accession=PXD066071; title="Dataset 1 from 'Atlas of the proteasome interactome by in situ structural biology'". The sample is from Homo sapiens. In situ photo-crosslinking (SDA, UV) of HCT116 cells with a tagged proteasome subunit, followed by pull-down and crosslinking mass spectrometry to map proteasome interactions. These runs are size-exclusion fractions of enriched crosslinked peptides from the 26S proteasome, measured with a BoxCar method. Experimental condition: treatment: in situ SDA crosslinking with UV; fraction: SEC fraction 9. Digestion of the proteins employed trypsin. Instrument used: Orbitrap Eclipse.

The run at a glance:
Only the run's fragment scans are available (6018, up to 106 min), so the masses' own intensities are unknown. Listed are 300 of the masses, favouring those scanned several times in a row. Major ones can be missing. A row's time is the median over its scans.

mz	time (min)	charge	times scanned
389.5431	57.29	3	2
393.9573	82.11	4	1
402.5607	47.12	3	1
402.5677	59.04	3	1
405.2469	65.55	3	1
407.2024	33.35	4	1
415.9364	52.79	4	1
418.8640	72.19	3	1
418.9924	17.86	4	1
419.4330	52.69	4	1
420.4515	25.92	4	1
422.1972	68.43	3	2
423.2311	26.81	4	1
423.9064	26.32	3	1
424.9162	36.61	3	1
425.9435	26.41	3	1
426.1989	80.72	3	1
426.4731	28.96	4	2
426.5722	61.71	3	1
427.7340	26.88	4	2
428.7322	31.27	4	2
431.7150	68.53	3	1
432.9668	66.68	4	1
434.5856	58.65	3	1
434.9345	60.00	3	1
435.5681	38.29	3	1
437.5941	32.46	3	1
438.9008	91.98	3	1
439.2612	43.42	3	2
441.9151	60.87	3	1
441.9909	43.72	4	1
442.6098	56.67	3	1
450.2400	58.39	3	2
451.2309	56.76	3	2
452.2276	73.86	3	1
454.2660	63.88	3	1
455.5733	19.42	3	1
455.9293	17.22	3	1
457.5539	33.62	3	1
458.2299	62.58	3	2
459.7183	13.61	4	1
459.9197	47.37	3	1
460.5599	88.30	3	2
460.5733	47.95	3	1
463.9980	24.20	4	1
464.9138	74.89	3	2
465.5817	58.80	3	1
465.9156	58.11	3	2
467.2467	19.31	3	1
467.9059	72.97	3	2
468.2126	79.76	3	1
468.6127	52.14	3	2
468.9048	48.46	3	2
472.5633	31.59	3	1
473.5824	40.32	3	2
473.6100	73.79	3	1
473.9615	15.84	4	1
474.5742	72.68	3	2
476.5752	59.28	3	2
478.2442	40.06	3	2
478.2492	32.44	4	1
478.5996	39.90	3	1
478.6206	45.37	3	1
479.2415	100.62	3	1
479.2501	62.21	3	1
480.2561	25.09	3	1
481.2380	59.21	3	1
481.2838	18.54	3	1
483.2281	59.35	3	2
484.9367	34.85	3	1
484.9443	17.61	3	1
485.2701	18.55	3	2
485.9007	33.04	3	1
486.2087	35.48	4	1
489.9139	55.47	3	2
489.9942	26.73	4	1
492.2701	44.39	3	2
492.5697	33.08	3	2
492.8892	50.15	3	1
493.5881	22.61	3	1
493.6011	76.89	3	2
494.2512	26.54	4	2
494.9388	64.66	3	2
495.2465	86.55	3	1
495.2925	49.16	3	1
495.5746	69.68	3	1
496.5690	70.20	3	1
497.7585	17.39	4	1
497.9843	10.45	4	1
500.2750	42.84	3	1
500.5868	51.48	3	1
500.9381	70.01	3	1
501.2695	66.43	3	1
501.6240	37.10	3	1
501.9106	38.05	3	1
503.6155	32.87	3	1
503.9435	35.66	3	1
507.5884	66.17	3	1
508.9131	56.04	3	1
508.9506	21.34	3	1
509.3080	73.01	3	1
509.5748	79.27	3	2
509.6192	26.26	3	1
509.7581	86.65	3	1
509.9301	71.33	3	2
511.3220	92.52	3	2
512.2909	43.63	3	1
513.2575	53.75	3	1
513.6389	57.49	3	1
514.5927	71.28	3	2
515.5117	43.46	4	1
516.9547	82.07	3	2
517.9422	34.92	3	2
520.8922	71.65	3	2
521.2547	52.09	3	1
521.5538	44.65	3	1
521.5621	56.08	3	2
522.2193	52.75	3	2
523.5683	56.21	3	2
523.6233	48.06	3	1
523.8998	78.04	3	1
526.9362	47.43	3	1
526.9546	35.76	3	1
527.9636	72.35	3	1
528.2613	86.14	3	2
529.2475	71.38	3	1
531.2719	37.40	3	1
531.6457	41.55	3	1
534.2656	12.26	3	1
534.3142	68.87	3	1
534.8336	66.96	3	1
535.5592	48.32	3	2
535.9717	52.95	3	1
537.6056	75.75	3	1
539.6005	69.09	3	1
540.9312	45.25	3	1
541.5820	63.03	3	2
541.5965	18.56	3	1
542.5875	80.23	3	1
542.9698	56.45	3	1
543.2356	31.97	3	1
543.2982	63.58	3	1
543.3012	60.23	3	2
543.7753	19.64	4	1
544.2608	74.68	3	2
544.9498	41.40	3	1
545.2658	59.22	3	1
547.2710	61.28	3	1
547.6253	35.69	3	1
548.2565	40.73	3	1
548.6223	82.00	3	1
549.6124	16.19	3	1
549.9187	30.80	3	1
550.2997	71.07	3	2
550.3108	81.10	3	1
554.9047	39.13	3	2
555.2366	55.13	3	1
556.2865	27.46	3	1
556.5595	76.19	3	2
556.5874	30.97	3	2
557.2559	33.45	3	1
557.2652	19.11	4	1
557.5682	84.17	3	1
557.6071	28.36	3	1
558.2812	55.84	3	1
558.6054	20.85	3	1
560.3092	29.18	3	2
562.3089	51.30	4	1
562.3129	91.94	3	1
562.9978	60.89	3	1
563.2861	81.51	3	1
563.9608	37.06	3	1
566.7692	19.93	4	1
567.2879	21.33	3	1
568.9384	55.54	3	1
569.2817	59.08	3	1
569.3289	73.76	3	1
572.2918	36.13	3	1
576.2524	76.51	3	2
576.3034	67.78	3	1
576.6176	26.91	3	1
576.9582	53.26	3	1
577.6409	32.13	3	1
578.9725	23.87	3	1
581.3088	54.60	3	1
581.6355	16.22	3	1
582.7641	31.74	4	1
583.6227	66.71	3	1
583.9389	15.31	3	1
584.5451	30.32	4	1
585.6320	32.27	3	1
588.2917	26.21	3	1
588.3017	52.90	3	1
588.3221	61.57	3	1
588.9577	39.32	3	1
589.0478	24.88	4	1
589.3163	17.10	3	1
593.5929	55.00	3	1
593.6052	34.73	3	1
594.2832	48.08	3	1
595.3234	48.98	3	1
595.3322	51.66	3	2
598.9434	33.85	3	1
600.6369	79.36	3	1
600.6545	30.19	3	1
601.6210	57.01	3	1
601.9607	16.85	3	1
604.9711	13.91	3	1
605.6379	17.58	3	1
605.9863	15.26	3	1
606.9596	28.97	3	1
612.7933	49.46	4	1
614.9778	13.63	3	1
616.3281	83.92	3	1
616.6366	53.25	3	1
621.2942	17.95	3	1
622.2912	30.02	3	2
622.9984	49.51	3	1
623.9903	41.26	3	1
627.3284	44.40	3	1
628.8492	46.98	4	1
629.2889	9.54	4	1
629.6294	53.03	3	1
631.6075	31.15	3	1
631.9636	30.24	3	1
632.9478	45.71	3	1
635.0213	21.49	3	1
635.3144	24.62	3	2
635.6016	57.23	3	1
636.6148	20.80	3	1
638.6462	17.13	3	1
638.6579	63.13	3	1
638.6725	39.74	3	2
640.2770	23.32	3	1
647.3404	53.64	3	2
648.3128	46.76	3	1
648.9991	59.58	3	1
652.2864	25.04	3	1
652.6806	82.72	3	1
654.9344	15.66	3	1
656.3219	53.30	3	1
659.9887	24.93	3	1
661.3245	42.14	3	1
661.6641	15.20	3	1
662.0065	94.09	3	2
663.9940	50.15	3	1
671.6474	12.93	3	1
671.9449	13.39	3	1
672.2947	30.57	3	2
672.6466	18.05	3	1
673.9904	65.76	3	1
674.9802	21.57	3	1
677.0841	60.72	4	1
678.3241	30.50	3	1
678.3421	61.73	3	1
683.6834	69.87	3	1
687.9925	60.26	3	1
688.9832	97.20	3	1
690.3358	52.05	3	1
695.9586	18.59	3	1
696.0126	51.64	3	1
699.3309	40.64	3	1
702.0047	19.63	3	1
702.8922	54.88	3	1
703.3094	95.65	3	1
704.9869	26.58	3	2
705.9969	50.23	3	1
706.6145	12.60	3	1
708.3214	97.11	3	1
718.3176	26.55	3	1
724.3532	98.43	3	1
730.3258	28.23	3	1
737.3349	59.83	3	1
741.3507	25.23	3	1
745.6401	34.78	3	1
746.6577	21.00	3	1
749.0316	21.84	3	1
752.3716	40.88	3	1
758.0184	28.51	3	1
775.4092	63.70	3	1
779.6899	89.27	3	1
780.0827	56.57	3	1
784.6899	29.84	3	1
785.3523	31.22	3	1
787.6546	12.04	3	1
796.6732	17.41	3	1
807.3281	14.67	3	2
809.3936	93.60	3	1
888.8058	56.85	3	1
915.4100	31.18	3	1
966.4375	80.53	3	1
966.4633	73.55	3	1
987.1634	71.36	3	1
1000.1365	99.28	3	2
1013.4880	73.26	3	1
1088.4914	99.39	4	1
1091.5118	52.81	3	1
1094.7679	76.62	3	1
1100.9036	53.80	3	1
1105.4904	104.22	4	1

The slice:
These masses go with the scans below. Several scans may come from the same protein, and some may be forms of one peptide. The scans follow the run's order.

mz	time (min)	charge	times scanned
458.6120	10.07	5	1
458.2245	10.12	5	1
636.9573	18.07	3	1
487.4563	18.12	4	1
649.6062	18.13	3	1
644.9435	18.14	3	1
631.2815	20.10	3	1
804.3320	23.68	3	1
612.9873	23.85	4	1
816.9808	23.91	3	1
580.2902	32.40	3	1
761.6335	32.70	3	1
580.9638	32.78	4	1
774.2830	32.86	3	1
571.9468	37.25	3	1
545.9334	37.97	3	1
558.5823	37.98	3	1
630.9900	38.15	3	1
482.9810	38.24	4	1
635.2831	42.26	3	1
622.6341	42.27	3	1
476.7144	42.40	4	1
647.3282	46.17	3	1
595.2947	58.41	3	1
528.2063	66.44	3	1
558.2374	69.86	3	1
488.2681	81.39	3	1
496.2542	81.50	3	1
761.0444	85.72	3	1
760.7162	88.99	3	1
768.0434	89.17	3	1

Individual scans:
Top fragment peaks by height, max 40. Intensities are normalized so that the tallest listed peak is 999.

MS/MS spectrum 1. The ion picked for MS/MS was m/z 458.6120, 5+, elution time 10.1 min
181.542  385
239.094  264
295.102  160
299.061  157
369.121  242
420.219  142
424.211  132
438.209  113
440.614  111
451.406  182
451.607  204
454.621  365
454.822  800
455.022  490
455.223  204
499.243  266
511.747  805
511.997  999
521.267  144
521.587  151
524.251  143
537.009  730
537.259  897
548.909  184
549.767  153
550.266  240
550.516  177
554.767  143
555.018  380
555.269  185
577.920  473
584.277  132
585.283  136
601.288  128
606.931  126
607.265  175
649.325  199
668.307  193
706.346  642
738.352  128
Likeliest peptide: AKAEASSGDHPTDTEMKEEQK (fairly high)
Peak identities:
511.747 y(8)++
668.307 y(11)++
548.909 y(14)+++
577.920 y(15)+++
606.931 y(16)+++
607.265 y(16)+++ isotope

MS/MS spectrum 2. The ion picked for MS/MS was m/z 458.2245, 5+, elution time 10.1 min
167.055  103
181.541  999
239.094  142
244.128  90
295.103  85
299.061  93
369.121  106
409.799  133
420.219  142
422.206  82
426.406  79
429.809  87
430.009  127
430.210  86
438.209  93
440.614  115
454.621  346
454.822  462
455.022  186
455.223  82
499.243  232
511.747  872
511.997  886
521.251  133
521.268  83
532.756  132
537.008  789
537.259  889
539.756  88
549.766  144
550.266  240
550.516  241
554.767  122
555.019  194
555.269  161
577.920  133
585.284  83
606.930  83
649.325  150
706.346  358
Likeliest peptide: AATPGRGDTPGHATPGHGGATSSAR (fairly high)
Peak identities:
420.219 y(4)
521.268 y(5)
649.325 y(7)
706.346 y(8)
422.206 y(9)++
499.243 y(11)++
549.766 y(12)++
585.284 y(13)++
455.223 y(15)+++
521.251 y(17)+++
429.809 y(23)^5
244.128 b(3)
454.621 precursor-H2O^5
454.822 precursor-NH3^5
430.009 y(23)^5 isotope
430.210 y(23)^5 2nd isotope
455.022 precursor-NH3^5 isotope

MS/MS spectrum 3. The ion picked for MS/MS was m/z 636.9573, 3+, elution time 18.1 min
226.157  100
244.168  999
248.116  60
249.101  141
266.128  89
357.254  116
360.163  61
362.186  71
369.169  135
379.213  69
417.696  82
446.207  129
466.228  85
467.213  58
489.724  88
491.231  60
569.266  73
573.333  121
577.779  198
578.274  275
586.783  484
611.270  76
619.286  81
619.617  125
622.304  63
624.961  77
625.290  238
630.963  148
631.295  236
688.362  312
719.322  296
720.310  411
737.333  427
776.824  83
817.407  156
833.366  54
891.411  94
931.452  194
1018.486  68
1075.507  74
Likeliest peptide: QHLENDPGSNEDTDIPK (high)
Peak identities:
244.168 y(2)
357.254 y(3)
573.333 y(5)
688.362 y(6)
817.407 y(7)
931.452 y(8)
466.228 y(8)++
1018.486 y(9)
1075.507 y(10)
586.783 y(11)++
266.128 b(2)
379.213 b(3)
622.304 b(5)
737.333 b(6)
369.169 b(6)++
417.696 b(7)++
891.411 b(8)
446.207 b(8)++
489.724 b(9)++
611.270 b(11)++
776.824 b(14)++
833.366 b(15)++
226.157 y(2)-H2O
577.779 y(11)-H2O++
578.274 y(11)-NH3++
248.116 b(2)-H2O
249.101 b(2)-NH3
362.186 b(3)-NH3
491.231 b(4)-NH3
719.322 b(6)-H2O
720.310 b(6)-NH3
360.163 b(6)-H2O++
630.963 precursor-H2O+++
631.295 precursor-NH3+++

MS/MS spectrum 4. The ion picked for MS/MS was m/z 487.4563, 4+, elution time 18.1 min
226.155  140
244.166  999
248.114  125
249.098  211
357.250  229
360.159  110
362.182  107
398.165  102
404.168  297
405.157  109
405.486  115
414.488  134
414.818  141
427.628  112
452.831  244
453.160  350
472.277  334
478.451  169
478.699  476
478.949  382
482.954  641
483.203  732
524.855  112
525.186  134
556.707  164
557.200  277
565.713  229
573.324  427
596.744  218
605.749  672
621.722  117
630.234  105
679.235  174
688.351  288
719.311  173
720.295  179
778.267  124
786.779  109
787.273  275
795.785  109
Likeliest peptide: QHLENDPGSNEDTDIPK with a calcium ion in place of two protons (+37.947 Da); the site is not settled (low)
Peak identities:
244.166 y(2)
357.250 y(3)
472.277 y(4)
573.324 y(5)
688.351 y(6)
565.713 b(10)++
630.234 b(11)++
795.785 b(14)++
226.155 y(2)-H2O
248.114 b(2)-H2O
249.098 b(2)-NH3
362.182 b(3)-NH3
556.707 b(10)-H2O++
557.200 b(10)-NH3++
621.722 b(11)-NH3++
679.235 b(12)-NH3++
786.779 b(14)-H2O++
787.273 b(14)-NH3++
482.954 precursor-H2O++++
483.203 precursor-NH3++++

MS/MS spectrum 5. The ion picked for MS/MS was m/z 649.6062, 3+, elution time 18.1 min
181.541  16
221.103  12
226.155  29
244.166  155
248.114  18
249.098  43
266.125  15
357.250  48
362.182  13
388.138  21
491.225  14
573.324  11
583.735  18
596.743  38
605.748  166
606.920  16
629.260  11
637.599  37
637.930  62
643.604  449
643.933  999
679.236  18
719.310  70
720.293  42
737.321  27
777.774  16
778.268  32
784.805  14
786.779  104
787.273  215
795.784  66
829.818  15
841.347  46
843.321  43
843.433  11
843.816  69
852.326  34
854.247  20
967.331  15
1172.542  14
Likeliest peptide: QHLENDPGSNEDTDIPK with a calcium ion in place of two protons (+37.947 Da) (unlocalised) (low)
Peak identities:
244.166 y(2)
357.250 y(3)
573.324 y(5)
1172.542 y(11)
784.805 y(14)++
841.347 y(15)++
606.920 y(16)+++
266.125 b(2)
388.138 b(6)++
795.784 b(14)++
852.326 b(15)++
226.155 y(2)-H2O
248.114 b(2)-H2O
249.098 b(2)-NH3
362.182 b(3)-NH3
491.225 b(4)-NH3
679.236 b(12)-NH3++
786.779 b(14)-H2O++
787.273 b(14)-NH3++
843.321 b(15)-H2O++
843.816 b(15)-NH3++
643.604 precursor-H2O+++
643.933 precursor-NH3+++

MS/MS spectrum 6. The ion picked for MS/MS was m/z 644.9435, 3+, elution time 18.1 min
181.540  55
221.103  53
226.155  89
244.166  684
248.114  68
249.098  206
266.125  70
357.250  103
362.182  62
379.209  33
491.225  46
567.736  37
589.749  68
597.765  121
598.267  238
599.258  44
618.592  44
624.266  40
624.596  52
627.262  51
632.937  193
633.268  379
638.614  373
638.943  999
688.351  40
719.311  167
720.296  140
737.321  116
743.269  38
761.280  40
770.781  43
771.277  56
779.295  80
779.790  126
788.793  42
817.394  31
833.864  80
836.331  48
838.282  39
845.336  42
Likeliest peptide: QHLENDPGSNEDTDIPK with an aluminium ion in place of three protons (+23.958 Da) (unlocalised) (low)
Peak identities:
244.166 y(2)
357.250 y(3)
688.351 y(6)
817.394 y(7)
266.125 b(2)
379.209 b(3)
761.280 b(6)
788.793 b(14)++
845.336 b(15)++
226.155 y(2)-H2O
248.114 b(2)-H2O
249.098 b(2)-NH3
362.182 b(3)-NH3
491.225 b(4)-NH3
743.269 b(6)-H2O
779.790 b(14)-H2O++
836.331 b(15)-H2O++
638.943 precursor-H2O+++

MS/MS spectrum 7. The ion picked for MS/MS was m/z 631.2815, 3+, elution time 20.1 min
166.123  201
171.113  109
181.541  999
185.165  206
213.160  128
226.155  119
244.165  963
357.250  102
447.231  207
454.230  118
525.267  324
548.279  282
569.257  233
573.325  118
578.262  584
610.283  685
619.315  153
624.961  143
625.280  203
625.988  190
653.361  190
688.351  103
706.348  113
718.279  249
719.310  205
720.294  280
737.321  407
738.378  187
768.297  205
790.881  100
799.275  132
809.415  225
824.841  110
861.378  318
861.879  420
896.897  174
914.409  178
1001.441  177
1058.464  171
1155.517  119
Relative to scan 3, this peptide measures about 17.03 Da lighter. The peaks in common include scan 3's y(2), y(3), y(5) and y(6). Shifted by that mass, divided by the ion's charge: that scan's b(6) to 720.294, b(14)++ to 768.297, b(15)++ to 824.841.
Likeliest peptide: [-17.0265]-QHLENDPGSNEDTDIPK (fairly high)
Peak identities:
244.165 y(2)
357.250 y(3)
573.325 y(5)
688.351 y(6)
720.294 b(6)
768.297 b(14)++
824.841 b(15)++
226.155 y(2)-H2O
914.409 y(8)-NH3
1001.441 y(9)-NH3
1058.464 y(10)-NH3
1155.517 y(11)-NH3
578.262 y(11)-NH3++
625.280 precursor-H2O+++

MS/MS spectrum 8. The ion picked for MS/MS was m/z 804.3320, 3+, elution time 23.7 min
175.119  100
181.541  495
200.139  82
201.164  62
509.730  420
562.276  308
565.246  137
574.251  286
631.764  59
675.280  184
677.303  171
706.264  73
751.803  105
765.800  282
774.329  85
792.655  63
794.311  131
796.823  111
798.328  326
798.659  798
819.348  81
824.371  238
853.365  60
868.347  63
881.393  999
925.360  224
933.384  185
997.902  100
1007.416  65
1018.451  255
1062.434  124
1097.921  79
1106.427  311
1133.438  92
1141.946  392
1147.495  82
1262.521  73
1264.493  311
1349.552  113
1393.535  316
Likeliest peptide: KAGC[+57.0215]EC[+57.0215]LNESDEHGFDNC[+57.0215]LR (high)
Peak identities:
175.119 y(1)
562.276 y(4)
677.303 y(5)
824.371 y(6)
881.393 y(7)
1018.451 y(8)
509.730 y(8)++
1147.495 y(9)
574.251 y(9)++
1262.521 y(10)
631.764 y(10)++
1349.552 y(11)
675.280 y(11)++
796.823 y(13)++
853.365 y(14)++
997.902 y(16)++
1106.427 y(18)++
1141.946 y(19)++
200.139 b(2)
706.264 b(6)
819.348 b(7)
933.384 b(8)
1062.434 b(9)
1264.493 b(11)
1393.535 b(12)
765.800 b(13)++
794.311 b(14)++
925.360 b(16)++
565.246 y(9)-H2O++
1097.921 y(18)-NH3++
1133.438 y(19)-NH3++
798.328 precursor-H2O+++
798.659 precursor-NH3+++

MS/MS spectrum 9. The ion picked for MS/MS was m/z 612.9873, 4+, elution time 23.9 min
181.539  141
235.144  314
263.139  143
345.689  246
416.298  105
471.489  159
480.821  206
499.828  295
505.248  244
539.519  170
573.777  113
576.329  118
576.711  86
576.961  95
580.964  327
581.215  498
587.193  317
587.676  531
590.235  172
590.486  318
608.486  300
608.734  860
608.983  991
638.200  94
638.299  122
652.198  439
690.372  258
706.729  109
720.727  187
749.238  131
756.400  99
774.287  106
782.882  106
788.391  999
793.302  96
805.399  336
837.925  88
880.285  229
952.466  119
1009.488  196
Likeliest peptide: AGC[+57.0215]EC[+57.0215]LNESDEHGFDNC[+57.0215]LRK + a calcium ion in place of two protons (+37.947 Da) (site open) (fairly high)
Peak identities:
416.298 y(3)
576.329 y(4)
690.372 y(5)
345.689 y(5)++
805.399 y(6)
952.466 y(7)
1009.488 y(8)
505.248 y(8)++
573.777 y(9)++
638.299 y(10)++
793.302 y(19)+++
720.727 b(12)++
749.238 b(13)++
880.285 b(15)++
608.486 precursor-H2O++++
608.734 precursor-NH3++++
608.983 precursor-NH3++++ isotope

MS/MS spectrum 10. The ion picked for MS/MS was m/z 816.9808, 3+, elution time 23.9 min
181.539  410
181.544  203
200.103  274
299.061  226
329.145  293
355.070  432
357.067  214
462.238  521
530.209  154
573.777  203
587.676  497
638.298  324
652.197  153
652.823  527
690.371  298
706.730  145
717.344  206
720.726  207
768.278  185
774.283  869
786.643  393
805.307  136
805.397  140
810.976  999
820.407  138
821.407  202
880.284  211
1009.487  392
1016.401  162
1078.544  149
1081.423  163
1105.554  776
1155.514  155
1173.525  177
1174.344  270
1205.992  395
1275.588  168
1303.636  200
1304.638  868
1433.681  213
Likeliest peptide: AGC[+57.0215]EC[+57.0215]LNESDEHGFDNC[+57.0215]LRK with a calcium ion in place of two protons (+37.947 Da) (unlocalised) (low)
Peak identities:
690.371 y(5)
805.397 y(6)
1009.487 y(8)
573.777 y(9)++
1275.588 y(10)
638.298 y(10)++
1016.401 y(16)++
1174.344 b(10)
720.726 b(12)++
880.284 b(15)++
810.976 precursor-H2O+++

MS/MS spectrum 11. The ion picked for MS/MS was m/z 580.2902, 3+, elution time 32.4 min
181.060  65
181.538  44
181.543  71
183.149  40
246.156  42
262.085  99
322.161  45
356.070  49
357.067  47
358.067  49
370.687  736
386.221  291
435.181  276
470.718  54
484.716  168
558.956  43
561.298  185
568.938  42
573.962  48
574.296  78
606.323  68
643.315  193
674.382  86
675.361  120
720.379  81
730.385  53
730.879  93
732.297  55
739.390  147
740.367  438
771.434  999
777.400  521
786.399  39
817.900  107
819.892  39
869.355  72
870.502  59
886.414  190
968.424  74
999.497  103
Likeliest peptide: NM[+15.9949]QNVEHVPLSLDRA (high)
Peak identities:
246.156 y(2)
561.298 y(5)
674.382 y(6)
771.434 y(7)
386.221 y(7)++
870.502 y(8)
675.361 y(12)++
739.390 y(13)++
262.085 b(2)
732.297 b(6)
869.355 b(7)
435.181 b(7)++
968.424 b(8)
484.716 b(8)++
730.385 y(13)-H2O++
730.879 y(13)-NH3++
558.956 precursor-CH4SO+++

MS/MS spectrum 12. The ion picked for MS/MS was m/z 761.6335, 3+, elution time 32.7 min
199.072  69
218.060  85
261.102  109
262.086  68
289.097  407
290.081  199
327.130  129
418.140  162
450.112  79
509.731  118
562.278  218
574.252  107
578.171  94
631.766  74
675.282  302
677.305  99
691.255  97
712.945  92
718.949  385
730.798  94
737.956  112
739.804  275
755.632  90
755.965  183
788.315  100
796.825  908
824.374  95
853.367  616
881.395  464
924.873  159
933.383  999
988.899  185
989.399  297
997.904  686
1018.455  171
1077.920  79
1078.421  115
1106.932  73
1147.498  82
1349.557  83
Compared with scan 8, this peptide measures about 128.10 Da lighter. Shared peaks include scan 8's y(9), y(9)++, y(10)++, y(11), y(11)++, y(13)++, y(14)++ and y(16)++. Moved by the same mass, divided by the ion's charge: that scan's b(6) to 578.171 (b(5) here), b(7) to 691.255 (b(6) here), y(19)++ to 1077.920 (y(17)++ here).
Likeliest peptide: AGC[+57.0215]EC[+57.0215]LNESDEHGFDNC[+57.0215]LR (high)
Peak identities:
562.278 y(4)
677.305 y(5)
824.374 y(6)
881.395 y(7)
1018.455 y(8)
509.731 y(8)++
1147.498 y(9)
574.252 y(9)++
631.766 y(10)++
1349.557 y(11)
675.282 y(11)++
739.804 y(12)++
796.825 y(13)++
853.367 y(14)++
933.383 y(15)++
997.904 y(16)++
1077.920 y(17)++
718.949 y(17)+++
737.956 y(18)+++
289.097 b(3)
418.140 b(4)
578.171 b(5)
691.255 b(6)
730.798 y(12)-H2O++
788.315 y(13)-NH3++
924.873 y(15)-NH3++
988.899 y(16)-H2O++
989.399 y(16)-NH3++
261.102 a(3)
755.632 precursor-H2O+++
755.965 precursor-NH3+++
218.060 int. GC[+57.0215]
262.086 int. C[+57.0215]E-CO
290.081 int. C[+57.0215]E
450.112 int. C[+57.0215]EC[+57.0215]
1078.421 y(17)++ isotope

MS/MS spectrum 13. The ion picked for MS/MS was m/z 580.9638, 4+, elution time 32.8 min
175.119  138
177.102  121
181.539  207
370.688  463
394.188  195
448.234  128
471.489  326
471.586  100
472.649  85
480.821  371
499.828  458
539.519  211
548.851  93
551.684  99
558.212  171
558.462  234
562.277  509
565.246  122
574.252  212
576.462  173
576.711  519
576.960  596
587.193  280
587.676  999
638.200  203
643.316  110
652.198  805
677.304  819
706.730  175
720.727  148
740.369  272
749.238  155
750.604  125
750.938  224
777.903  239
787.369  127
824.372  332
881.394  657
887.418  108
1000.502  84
Likeliest peptide: AGC[+57.0215]EC[+57.0215]LNESDEHGFDNC[+57.0215]LR with a calcium ion in place of two protons (+37.947 Da); the site is not settled (low)
Peak identities:
175.119 y(1)
448.234 y(3)
562.277 y(4)
677.304 y(5)
824.372 y(6)
881.394 y(7)
574.252 y(9)++
750.604 y(18)+++
720.727 b(12)++
749.238 b(13)++
565.246 y(9)-H2O++
576.462 precursor-H2O++++
576.711 precursor-NH3++++
576.960 precursor-NH3++++ isotope
750.938 y(18)+++ isotope

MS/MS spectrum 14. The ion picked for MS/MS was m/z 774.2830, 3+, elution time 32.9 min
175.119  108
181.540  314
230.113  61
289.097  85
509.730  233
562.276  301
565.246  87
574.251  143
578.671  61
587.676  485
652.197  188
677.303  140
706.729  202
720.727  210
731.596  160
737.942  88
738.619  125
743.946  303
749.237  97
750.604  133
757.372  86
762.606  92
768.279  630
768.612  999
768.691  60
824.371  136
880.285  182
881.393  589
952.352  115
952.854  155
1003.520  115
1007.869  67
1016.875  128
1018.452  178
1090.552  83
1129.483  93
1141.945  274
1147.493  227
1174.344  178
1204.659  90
Relative to scan 12, this peptide measures about 37.95 Da heavier. Recurring here: scan 12's y(4), y(5), y(6), y(7), y(8), y(8)++, y(9) and y(9)++. Moved by the same mass, divided by the ion's charge: scan 12's y(15)++ to 952.352, y(16)++ to 1016.875, y(17)+++ to 731.596, y(18)+++ to 750.604.
Likeliest peptide: AGC[+57.0215]EC[+57.0215]LNESDEHGFDNC[+57.0215]LR with a calcium ion in place of two protons (+37.947 Da) (unlocalised) (fairly high)
Peak identities:
175.119 y(1)
562.276 y(4)
677.303 y(5)
824.371 y(6)
881.393 y(7)
1018.452 y(8)
509.730 y(8)++
1147.493 y(9)
574.251 y(9)++
952.352 y(15)++
1016.875 y(16)++
731.596 y(17)+++
750.604 y(18)+++
289.097 b(3)
1174.344 b(10)
720.727 b(12)++
749.237 b(13)++
880.285 b(15)++
1129.483 y(9)-H2O
565.246 y(9)-H2O++
1007.869 y(16)-H2O++
768.279 precursor-H2O+++
768.612 precursor-NH3+++
952.854 y(15)++ isotope

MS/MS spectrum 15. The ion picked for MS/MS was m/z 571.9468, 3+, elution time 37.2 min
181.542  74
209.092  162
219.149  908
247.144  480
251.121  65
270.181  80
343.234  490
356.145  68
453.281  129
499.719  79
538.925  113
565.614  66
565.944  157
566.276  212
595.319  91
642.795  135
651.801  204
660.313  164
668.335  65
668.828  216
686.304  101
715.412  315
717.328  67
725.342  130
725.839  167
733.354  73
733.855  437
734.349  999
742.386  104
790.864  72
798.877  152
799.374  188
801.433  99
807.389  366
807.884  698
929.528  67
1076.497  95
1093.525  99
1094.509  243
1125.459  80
Likeliest peptide: unassigned

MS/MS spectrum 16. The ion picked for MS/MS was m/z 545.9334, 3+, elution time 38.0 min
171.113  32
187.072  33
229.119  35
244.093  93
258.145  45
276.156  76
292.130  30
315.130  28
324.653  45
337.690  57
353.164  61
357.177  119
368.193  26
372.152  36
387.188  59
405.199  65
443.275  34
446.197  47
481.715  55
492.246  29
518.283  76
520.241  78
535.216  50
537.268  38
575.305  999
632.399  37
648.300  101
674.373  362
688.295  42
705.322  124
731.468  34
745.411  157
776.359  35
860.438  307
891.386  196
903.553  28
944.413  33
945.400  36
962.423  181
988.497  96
Likeliest peptide: IDQYQGADAVGLEEK (high)
Peak identities:
276.156 y(2)
405.199 y(3)
518.283 y(4)
575.305 y(5)
674.373 y(6)
337.690 y(6)++
745.411 y(7)
860.438 y(8)
988.497 y(10)
229.119 b(2)
357.177 b(3)
520.241 b(4)
648.300 b(5)
705.322 b(6)
776.359 b(7)
891.386 b(8)
962.423 b(9)
258.145 y(2)-H2O
387.188 y(3)-H2O
688.295 b(6)-NH3
944.413 b(9)-H2O
945.400 b(9)-NH3
492.246 a(4)
171.113 int. AV
187.072 int. AD
244.093 int. DQ
292.130 int. QY
315.130 int. GADA
372.152 int. QGAD
535.216 int. DQYQ

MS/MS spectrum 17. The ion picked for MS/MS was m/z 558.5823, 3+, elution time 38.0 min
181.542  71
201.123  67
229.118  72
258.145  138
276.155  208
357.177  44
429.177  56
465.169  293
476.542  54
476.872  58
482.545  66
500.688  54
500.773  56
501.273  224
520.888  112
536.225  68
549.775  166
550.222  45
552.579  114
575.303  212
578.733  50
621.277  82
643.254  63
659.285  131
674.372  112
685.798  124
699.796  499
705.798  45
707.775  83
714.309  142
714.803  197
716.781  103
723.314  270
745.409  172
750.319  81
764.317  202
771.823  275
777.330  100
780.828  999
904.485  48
Compared with scan 16, this peptide measures about 37.95 Da heavier. Shared peaks include that scan's b(2), b(3), y(2), y(5), y(6) and y(7).
Likeliest peptide: IDQYQGADAVGLEEK, carrying a calcium ion in place of two protons (+37.947 Da) at an undetermined site (fairly high)
Peak identities:
276.155 y(2)
575.303 y(5)
674.372 y(6)
745.409 y(7)
659.285 y(12)++
723.314 y(13)++
482.545 y(13)+++
780.828 y(14)++
520.888 y(14)+++
229.118 b(2)
357.177 b(3)
258.145 y(2)-H2O
714.309 y(13)-H2O++
714.803 y(13)-NH3++
771.823 y(14)-H2O++
201.123 a(2)
552.579 precursor-H2O+++

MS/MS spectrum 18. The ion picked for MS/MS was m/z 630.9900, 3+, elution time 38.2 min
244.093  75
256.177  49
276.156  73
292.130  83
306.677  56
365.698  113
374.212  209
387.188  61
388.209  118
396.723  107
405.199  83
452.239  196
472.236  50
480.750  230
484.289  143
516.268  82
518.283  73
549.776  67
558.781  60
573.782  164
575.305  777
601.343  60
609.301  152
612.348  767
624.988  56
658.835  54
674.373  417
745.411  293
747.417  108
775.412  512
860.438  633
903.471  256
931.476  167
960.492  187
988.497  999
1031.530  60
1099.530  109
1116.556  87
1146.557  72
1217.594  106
Compared with scan 16, the neutral mass is about 255.17 Da heavier. Recurring here: that scan's y(2), y(3), y(4), y(5), y(6), y(7), y(8) and y(10). Shifted by that mass: that scan's b(2) to 484.289 (b(4) here), b(3) to 612.348 (b(5) here), b(4) to 775.412 (b(6) here), b(5) to 903.471 (b(7) here), b(6) to 960.492 (b(8) here).
Likeliest peptide: VRIDQYQGADAVGLEEK (high)
Peak identities:
276.156 y(2)
405.199 y(3)
518.283 y(4)
575.305 y(5)
674.373 y(6)
745.411 y(7)
860.438 y(8)
931.476 y(9)
988.497 y(10)
1116.556 y(11)
558.781 y(11)++
256.177 b(2)
484.289 b(4)
612.348 b(5)
306.677 b(5)++
775.412 b(6)
388.209 b(6)++
903.471 b(7)
452.239 b(7)++
960.492 b(8)
480.750 b(8)++
1031.530 b(9)
516.268 b(9)++
1146.557 b(10)
573.782 b(10)++
1217.594 b(11)
609.301 b(11)++
658.835 b(12)++
387.188 y(3)-H2O
1099.530 y(11)-NH3
549.776 y(11)-H2O++
472.236 b(8)-NH3++
747.417 a(6)
624.988 precursor-H2O+++
244.093 int. DQ
292.130 int. QY

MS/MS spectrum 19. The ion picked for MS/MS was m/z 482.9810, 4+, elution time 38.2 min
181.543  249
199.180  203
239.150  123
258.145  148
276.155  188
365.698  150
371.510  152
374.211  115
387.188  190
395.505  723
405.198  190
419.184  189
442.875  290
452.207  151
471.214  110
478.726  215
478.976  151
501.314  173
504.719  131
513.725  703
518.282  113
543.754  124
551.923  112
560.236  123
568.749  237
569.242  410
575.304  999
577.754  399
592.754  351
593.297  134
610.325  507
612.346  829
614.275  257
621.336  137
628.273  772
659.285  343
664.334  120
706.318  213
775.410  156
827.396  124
Relative to scan 18, the neutral mass is about 37.95 Da heavier. The peaks in common include scan 18's b(5), b(6), y(2), y(3), y(4) and y(5). Shifted by that mass, divided by the ion's charge: that scan's b(10)++ to 592.754, b(11)++ to 628.273, y(11)++ to 577.754.
Likeliest peptide: VRIDQYQGADAVGLEEK plus a calcium ion in place of two protons (+37.947 Da), site not determined (fairly high)
Peak identities:
276.155 y(2)
405.198 y(3)
518.282 y(4)
575.304 y(5)
513.725 y(10)++
577.754 y(11)++
659.285 y(12)++
612.346 b(5)
775.410 b(6)
592.754 b(10)++
628.273 b(11)++
706.318 b(13)++
258.145 y(2)-H2O
387.188 y(3)-H2O
504.719 y(10)-H2O++
568.749 y(11)-H2O++
569.242 y(11)-NH3++
239.150 b(2)-NH3
478.726 precursor-NH3++++
478.976 precursor-NH3++++ isotope

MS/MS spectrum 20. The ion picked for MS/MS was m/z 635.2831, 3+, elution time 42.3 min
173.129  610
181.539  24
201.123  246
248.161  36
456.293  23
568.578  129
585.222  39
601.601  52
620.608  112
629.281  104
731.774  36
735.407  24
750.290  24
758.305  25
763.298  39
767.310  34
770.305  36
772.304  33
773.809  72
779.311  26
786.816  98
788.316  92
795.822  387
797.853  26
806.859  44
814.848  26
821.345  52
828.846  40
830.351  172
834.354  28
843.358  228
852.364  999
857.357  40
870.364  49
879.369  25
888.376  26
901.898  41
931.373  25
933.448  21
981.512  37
Likeliest peptide: TVIGC[+57.0215]SGFHGDC[+57.0215]LTLTK with a calcium ion in place of two protons (+37.947 Da); the site is not settled (fairly high)
Peak identities:
248.161 y(2)
735.407 y(6)
888.376 y(7)
767.310 y(13)++
795.822 y(14)++
852.364 y(15)++
568.578 y(15)+++
901.898 y(16)++
601.601 y(16)+++
201.123 b(2)
585.222 b(11)++
772.304 b(14)++
828.846 b(15)++
879.369 b(16)++
870.364 y(7)-H2O
758.305 y(13)-H2O++
786.816 y(14)-H2O++
843.358 y(15)-H2O++
763.298 b(14)-H2O++
173.129 a(2)
629.281 precursor-H2O+++

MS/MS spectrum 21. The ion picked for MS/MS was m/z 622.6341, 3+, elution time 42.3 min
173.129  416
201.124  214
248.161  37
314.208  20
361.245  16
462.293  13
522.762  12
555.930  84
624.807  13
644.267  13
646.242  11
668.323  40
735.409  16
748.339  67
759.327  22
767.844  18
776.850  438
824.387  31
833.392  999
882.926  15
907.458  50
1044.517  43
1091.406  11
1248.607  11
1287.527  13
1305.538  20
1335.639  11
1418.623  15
Compared with scan 20, this peptide measures about 37.95 Da lighter. The peaks in common include that scan's b(2), y(2) and y(6). Moved by the same mass, divided by the ion's charge: scan 20's y(13)++ to 748.339, y(14)++ to 776.850, y(15)++ to 833.392, y(15)+++ to 555.930, y(16)++ to 882.926.
Likeliest peptide: TVIGC[+57.0215]SGFHGDC[+57.0215]LTLTK (high)
Peak identities:
248.161 y(2)
361.245 y(3)
462.293 y(4)
735.409 y(6)
907.458 y(8)
1044.517 y(9)
522.762 y(9)++
1248.607 y(11)
624.807 y(11)++
1335.639 y(12)
668.323 y(12)++
748.339 y(13)++
776.850 y(14)++
833.392 y(15)++
555.930 y(15)+++
882.926 y(16)++
201.124 b(2)
314.208 b(3)
767.844 y(14)-H2O++
824.387 y(15)-H2O++
173.129 a(2)

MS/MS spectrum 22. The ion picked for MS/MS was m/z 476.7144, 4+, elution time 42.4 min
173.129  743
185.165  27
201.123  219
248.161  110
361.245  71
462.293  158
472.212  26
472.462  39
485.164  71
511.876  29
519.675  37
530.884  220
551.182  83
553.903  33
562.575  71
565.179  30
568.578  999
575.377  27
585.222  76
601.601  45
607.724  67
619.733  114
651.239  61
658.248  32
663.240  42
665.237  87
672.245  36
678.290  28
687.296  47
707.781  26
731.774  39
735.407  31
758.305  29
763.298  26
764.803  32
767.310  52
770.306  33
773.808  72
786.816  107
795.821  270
The same neutral mass as scan 20, in a different charge state and at about the same time. Recurring here: that scan's b(2), b(11)++, y(2), y(6), y(13)++, y(14)++, y(15)+++ and y(16)+++.
Likeliest peptide: TVIGC[+57.0215]SGFHGDC[+57.0215]LTLTK plus a calcium ion in place of two protons (+37.947 Da), site not determined (fairly high)
Peak identities:
248.161 y(2)
361.245 y(3)
462.293 y(4)
575.377 y(5)
735.407 y(6)
687.296 y(12)++
767.310 y(13)++
511.876 y(13)+++
795.821 y(14)++
530.884 y(14)+++
568.578 y(15)+++
601.601 y(16)+++
201.123 b(2)
585.222 b(11)++
665.237 b(12)++
678.290 y(12)-H2O++
758.305 y(13)-H2O++
786.816 y(14)-H2O++
763.298 b(14)-H2O++
173.129 a(2)
472.212 precursor-H2O++++
472.462 precursor-NH3++++

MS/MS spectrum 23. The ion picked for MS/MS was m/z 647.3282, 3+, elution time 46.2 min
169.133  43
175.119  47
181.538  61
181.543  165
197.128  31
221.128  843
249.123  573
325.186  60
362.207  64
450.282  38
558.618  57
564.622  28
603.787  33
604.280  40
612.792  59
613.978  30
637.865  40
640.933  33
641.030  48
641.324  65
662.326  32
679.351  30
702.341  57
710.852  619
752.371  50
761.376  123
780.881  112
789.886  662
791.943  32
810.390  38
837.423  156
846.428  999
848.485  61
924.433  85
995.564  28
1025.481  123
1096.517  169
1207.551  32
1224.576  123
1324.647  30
Likeliest peptide: TFIGTPVQATNMNDFKR (high)
Peak identities:
175.119 y(1)
450.282 y(3)
679.351 y(5)
810.390 y(6)
924.433 y(7)
1025.481 y(8)
1096.517 y(9)
1224.576 y(10)
612.792 y(10)++
662.326 y(11)++
710.852 y(12)++
761.376 y(13)++
789.886 y(14)++
846.428 y(15)++
564.622 y(15)+++
249.123 b(2)
362.207 b(3)
1207.551 y(10)-NH3
603.787 y(10)-H2O++
604.280 y(10)-NH3++
702.341 y(12)-NH3++
752.371 y(13)-H2O++
780.881 y(14)-H2O++
837.423 y(15)-H2O++
221.128 a(2)
641.324 precursor-H2O+++
169.133 int. PV-CO
197.128 int. PV
325.186 int. PVQ

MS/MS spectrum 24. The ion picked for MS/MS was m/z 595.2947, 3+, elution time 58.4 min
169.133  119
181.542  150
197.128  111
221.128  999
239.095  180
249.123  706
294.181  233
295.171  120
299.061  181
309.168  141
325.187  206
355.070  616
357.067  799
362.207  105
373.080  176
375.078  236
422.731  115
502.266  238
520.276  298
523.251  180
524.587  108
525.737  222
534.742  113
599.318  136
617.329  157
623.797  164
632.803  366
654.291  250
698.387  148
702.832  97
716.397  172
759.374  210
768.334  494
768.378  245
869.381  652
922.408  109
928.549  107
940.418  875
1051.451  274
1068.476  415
Compared with scan 23, the neutral mass is about 156.10 Da lighter. The peaks in common include that scan's b(2) and b(3). Shifted by that mass: scan 23's y(3) to 294.181 (y(2) here), y(5) to 523.251 (y(4) here), y(6) to 654.291 (y(5) here), y(7) to 768.334 (y(6) here), y(8) to 869.381 (y(7) here).
Likeliest peptide: TFIGTPVQATNMNDFK (high)
Peak identities:
294.181 y(2)
523.251 y(4)
654.291 y(5)
768.334 y(6)
869.381 y(7)
940.418 y(8)
1068.476 y(9)
534.742 y(9)++
632.803 y(11)++
768.378 y(14)++
249.123 b(2)
362.207 b(3)
520.276 b(5)
617.329 b(6)
716.397 b(7)
922.408 y(8)-H2O
1051.451 y(9)-NH3
525.737 y(9)-H2O++
623.797 y(11)-H2O++
702.832 y(13)-H2O++
759.374 y(14)-H2O++
502.266 b(5)-H2O
599.318 b(6)-H2O
698.387 b(7)-H2O
221.128 a(2)
169.133 int. PV-CO
197.128 int. PV
325.187 int. PVQ

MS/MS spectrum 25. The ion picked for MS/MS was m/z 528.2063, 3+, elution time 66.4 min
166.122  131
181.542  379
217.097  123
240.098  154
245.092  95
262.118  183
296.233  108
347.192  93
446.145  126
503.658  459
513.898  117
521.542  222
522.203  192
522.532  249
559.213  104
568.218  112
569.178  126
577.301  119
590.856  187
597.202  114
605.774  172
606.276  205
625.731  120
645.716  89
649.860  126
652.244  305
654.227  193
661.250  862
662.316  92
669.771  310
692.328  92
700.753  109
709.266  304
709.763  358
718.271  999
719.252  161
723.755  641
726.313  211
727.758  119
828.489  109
Likeliest peptide: FNADEFEDMVAEK, carrying a calcium ion in place of two protons (+37.947 Da) at an undetermined site (fairly high)
Peak identities:
347.192 y(3)
577.301 y(5)
692.328 y(6)
568.218 y(9)++
625.731 y(10)++
661.250 y(11)++
718.271 y(12)++
262.118 b(2)
652.244 y(11)-H2O++
709.266 y(12)-H2O++
709.763 y(12)-NH3++
245.092 b(2)-NH3
559.213 b(5)-H2O
522.203 precursor-H2O+++
522.532 precursor-NH3+++

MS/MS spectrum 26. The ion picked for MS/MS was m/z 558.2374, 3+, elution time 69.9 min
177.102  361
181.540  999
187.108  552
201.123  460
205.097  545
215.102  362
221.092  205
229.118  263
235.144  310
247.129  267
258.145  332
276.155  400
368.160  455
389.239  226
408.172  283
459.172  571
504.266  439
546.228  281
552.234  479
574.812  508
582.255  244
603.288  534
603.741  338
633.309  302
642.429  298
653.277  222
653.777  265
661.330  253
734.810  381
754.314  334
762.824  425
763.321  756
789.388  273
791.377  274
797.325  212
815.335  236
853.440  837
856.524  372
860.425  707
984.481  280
Likeliest peptide: FGYVDFESAEDLEK with an aluminium ion in place of three protons (+23.958 Da) (unlocalised) (fairly high)
Peak identities:
276.155 y(2)
389.239 y(3)
504.266 y(4)
633.309 y(5)
791.377 y(7)
546.228 y(9)++
603.741 y(10)++
653.277 y(11)++
734.810 y(12)++
763.321 y(13)++
205.097 b(2)
368.160 b(3)
582.255 b(5)
258.145 y(2)-H2O
754.314 y(13)-H2O++
177.102 a(2)
552.234 precursor-H2O+++
187.108 int. VD-CO
201.123 int. DL-CO
215.102 int. VD
221.092 int. GY
229.118 int. DL
653.777 y(11)++ isotope

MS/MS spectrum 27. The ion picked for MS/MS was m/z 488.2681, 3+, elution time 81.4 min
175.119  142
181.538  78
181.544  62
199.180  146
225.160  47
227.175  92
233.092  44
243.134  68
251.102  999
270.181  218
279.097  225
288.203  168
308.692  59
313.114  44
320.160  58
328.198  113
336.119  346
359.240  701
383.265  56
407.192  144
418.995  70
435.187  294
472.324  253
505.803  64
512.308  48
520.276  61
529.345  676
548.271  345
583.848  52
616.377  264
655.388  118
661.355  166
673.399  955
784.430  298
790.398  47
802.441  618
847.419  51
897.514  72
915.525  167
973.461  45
Likeliest peptide: DYGVLLEGSGLALR (high)
Peak identities:
175.119 y(1)
288.203 y(2)
359.240 y(3)
472.324 y(4)
529.345 y(5)
616.377 y(6)
308.692 y(6)++
673.399 y(7)
802.441 y(8)
915.525 y(9)
279.097 b(2)
336.119 b(3)
435.187 b(4)
548.271 b(5)
661.355 b(6)
790.398 b(7)
847.419 b(8)
655.388 y(7)-H2O
328.198 y(7)-H2O++
784.430 y(8)-H2O
897.514 y(9)-H2O
505.803 y(10)-H2O++
583.848 y(12)-H2O++
973.461 b(10)-H2O
251.102 a(2)
407.192 a(4)
520.276 a(5)
199.180 int. LL-CO
227.175 int. LL
243.134 int. LE
270.181 int. GVL
320.160 int. YGV
383.265 int. GVLL

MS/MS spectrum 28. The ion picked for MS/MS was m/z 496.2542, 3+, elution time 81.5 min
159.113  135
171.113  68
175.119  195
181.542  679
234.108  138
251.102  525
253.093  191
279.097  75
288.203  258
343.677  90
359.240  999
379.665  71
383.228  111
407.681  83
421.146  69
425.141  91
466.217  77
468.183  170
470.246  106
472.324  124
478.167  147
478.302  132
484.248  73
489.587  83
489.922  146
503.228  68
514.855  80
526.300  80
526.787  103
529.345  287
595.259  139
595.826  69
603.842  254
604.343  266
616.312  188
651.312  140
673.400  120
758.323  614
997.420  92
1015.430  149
Against scan 27, this peptide measures about 23.96 Da heavier. The peaks in common include scan 27's b(2), y(1), y(2), y(3), y(4), y(5) and y(7).
Likeliest peptide: DYGVLLEGSGLALR with an aluminium ion in place of three protons (+23.958 Da) (unlocalised) (fairly high)
Peak identities:
175.119 y(1)
288.203 y(2)
359.240 y(3)
472.324 y(4)
529.345 y(5)
673.400 y(7)
470.246 y(9)++
526.787 y(10)++
279.097 b(2)
1015.430 b(10)
595.826 y(12)-H2O++
997.420 b(10)-H2O
251.102 a(2)
171.113 int. GL

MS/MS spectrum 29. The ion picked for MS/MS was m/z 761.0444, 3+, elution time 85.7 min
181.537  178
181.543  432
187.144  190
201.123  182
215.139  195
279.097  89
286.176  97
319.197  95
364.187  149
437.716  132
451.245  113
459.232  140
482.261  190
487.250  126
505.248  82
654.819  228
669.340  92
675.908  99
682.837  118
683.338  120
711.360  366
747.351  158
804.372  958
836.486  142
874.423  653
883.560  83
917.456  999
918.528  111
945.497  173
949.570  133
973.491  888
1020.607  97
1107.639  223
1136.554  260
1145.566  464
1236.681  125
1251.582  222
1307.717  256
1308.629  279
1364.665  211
Likeliest peptide: RFFPYYVYN[+0.9840]IIGGLDEEGK (high)
Peak identities:
747.351 y(7)
804.372 y(8)
917.456 y(9)
459.232 y(9)++
1145.566 y(11)
1308.629 y(12)
654.819 y(12)++
451.245 b(3)
711.360 b(5)
874.423 b(6)
437.716 b(6)++
973.491 b(7)
487.250 b(7)++
1136.554 b(8)
1251.582 b(9)
1364.665 b(10)
682.837 b(10)++
945.497 a(7)
279.097 int. YN[+0.9840]
683.338 b(10)++ isotope

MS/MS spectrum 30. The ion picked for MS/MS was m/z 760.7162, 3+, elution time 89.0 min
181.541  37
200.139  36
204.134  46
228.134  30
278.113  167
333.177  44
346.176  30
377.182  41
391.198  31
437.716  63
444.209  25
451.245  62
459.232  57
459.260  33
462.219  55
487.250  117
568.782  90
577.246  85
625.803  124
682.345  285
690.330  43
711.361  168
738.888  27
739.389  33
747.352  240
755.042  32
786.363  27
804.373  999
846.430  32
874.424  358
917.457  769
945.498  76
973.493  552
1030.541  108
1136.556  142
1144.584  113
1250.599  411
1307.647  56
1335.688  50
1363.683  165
Relative to scan 29, this peptide measures about 0.98 Da lighter. Recurring here: that scan's b(6)++, b(7), b(7)++, b(8), y(7), y(8), y(9) and y(9)++. Shifted by that mass, divided by the ion's charge: scan 29's b(9) to 1250.599, b(10) to 1363.683, b(10)++ to 682.345, y(11) to 1144.584, y(12) to 1307.647.
Likeliest peptide: RFFPYYVYNIIGGLDEEGK (high)
Peak identities:
204.134 y(2)
333.177 y(3)
462.219 y(4)
577.246 y(5)
690.330 y(6)
747.352 y(7)
804.373 y(8)
917.457 y(9)
459.232 y(9)++
1030.541 y(10)
1144.584 y(11)
1307.647 y(12)
451.245 b(3)
711.361 b(5)
874.424 b(6)
437.716 b(6)++
973.493 b(7)
487.250 b(7)++
1136.556 b(8)
568.782 b(8)++
1250.599 b(9)
625.803 b(9)++
1363.683 b(10)
682.345 b(10)++
738.888 b(11)++
444.209 y(4)-H2O
786.363 y(8)-H2O
846.430 a(6)
945.498 a(7)
1335.688 a(10)
755.042 precursor-NH3+++
200.139 int. NI-CO
228.134 int. NI
278.113 int. YN
377.182 int. VYN
391.198 int. YNI
739.389 b(11)++ isotope

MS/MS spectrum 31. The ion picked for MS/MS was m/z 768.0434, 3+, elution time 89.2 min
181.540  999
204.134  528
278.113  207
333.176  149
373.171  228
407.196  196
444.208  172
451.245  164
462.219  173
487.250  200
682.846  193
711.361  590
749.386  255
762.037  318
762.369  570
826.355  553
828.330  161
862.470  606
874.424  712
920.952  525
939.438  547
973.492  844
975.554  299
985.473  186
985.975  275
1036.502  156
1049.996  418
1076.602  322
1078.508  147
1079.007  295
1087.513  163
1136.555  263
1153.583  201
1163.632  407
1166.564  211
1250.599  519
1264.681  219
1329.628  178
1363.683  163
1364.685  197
Against scan 30, this peptide measures about 21.98 Da heavier. Shared peaks include that scan's b(7), b(7)++, b(8), b(9), b(10), y(2), y(3) and y(4). Moved by the same mass: scan 30's y(8) to 826.355, y(9) to 939.438, y(11) to 1166.564, y(12) to 1329.628.
Likeliest peptide: RFFPYYVYNIIGGLDEEGK + a sodium ion in place of a proton (+21.982 Da) (site open) (fairly high)
Peak identities:
204.134 y(2)
333.176 y(3)
462.219 y(4)
826.355 y(8)
939.438 y(9)
1166.564 y(11)
1329.628 y(12)
451.245 b(3)
711.361 b(5)
874.424 b(6)
973.492 b(7)
487.250 b(7)++
1136.555 b(8)
1250.599 b(9)
1363.683 b(10)
920.952 b(15)++
985.473 b(16)++
1049.996 b(17)++
1078.508 b(18)++
444.208 y(4)-H2O
762.037 precursor-H2O+++
762.369 precursor-NH3+++
278.113 int. YN
985.975 b(16)++ isotope
1079.007 b(18)++ isotope
1364.685 b(10) isotope

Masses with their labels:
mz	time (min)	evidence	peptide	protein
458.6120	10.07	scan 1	AKAEASSGDHPTDTEMKEEQK	FKBP4
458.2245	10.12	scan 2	AATPGRGDTPGHATPGHGGATSSAR	SF3B1
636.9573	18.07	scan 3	QHLENDPGSNEDTDIPK	TXNL1
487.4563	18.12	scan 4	QHLENDPGSNEDTDIPK, carrying a calcium ion in place of two protons (+37.947 Da) at an undetermined site (only a guess)	TXNL1, if the peptide is right
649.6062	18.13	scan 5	QHLENDPGSNEDTDIPK and a calcium ion in place of two protons (+37.947 Da), position not fixed by the fragments (only a guess)	TXNL1, if the peptide is right
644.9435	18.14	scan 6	QHLENDPGSNEDTDIPK + an aluminium ion in place of three protons (+23.958 Da) (site open) (only a guess)	TXNL1, if the peptide is right
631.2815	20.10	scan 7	[-17.0265]-QHLENDPGSNEDTDIPK	TXNL1
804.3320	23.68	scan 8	KAGC[+57.0215]EC[+57.0215]LNESDEHGFDNC[+57.0215]LR	TXNL1
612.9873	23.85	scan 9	AGC[+57.0215]EC[+57.0215]LNESDEHGFDNC[+57.0215]LRK, carrying a calcium ion in place of two protons (+37.947 Da) at an undetermined site	TXNL1
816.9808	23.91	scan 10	AGC[+57.0215]EC[+57.0215]LNESDEHGFDNC[+57.0215]LRK + a calcium ion in place of two protons (+37.947 Da) (site open) (only a guess)	TXNL1, if the peptide is right
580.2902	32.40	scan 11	NM[+15.9949]QNVEHVPLSLDRA	PSMB1
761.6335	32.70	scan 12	AGC[+57.0215]EC[+57.0215]LNESDEHGFDNC[+57.0215]LR	TXNL1
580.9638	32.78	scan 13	AGC[+57.0215]EC[+57.0215]LNESDEHGFDNC[+57.0215]LR plus a calcium ion in place of two protons (+37.947 Da), site not determined (only a guess)	TXNL1, if the peptide is right
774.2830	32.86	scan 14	AGC[+57.0215]EC[+57.0215]LNESDEHGFDNC[+57.0215]LR with a calcium ion in place of two protons (+37.947 Da); the site is not settled	TXNL1
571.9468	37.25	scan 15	unlabelled	-
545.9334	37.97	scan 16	IDQYQGADAVGLEEK	TXNL1
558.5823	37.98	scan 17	IDQYQGADAVGLEEK with a calcium ion in place of two protons (+37.947 Da); the site is not settled	TXNL1
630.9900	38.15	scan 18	VRIDQYQGADAVGLEEK	TXNL1
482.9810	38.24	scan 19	VRIDQYQGADAVGLEEK with a calcium ion in place of two protons (+37.947 Da); the site is not settled	TXNL1
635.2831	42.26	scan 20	TVIGC[+57.0215]SGFHGDC[+57.0215]LTLTK with a calcium ion in place of two protons (+37.947 Da) (unlocalised)	PSMB1
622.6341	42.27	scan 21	TVIGC[+57.0215]SGFHGDC[+57.0215]LTLTK	PSMB1
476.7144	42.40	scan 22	TVIGC[+57.0215]SGFHGDC[+57.0215]LTLTK, carrying a calcium ion in place of two protons (+37.947 Da) at an undetermined site	PSMB1
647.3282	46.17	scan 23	TFIGTPVQATNMNDFKR	TXNL1
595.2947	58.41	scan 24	TFIGTPVQATNMNDFK	TXNL1
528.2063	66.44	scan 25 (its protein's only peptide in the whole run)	FNADEFEDMVAEK with a calcium ion in place of two protons (+37.947 Da); the site is not settled	RPL10 (rests on one peptide)
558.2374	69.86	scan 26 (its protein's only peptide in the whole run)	FGYVDFESAEDLEK with an aluminium ion in place of three protons (+23.958 Da); the site is not settled	NCL (rests on one peptide)
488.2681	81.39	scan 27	DYGVLLEGSGLALR	PRDX3
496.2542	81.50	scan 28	DYGVLLEGSGLALR and an aluminium ion in place of three protons (+23.958 Da), position not fixed by the fragments	PRDX3
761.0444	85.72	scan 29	RFFPYYVYN[+0.9840]IIGGLDEEGK	PSMB1
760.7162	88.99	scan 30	RFFPYYVYNIIGGLDEEGK	PSMB1
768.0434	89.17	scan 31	RFFPYYVYNIIGGLDEEGK plus a sodium ion in place of a proton (+21.982 Da), site not determined	PSMB1

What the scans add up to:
- Scans 3, 7, 8, 9, 12, 14, 16, 17, 18, 19, 23 and 24: 8 peptides of Thioredoxin-like protein 1 (TXNL1, O43396). These scans cover residues 86-102, 105-121, 132-152 and 264-280 of its 289 residues. Scans 4, 5, 6, 10 and 13 may belong here too.
- Scans 11, 20, 21, 22, 29, 30 and 31: 3 peptides of Proteasome subunit beta type-1 (PSMB1, P20618). These scans cover residues 78-94, 128-146 and 185-199 of its 241 residues.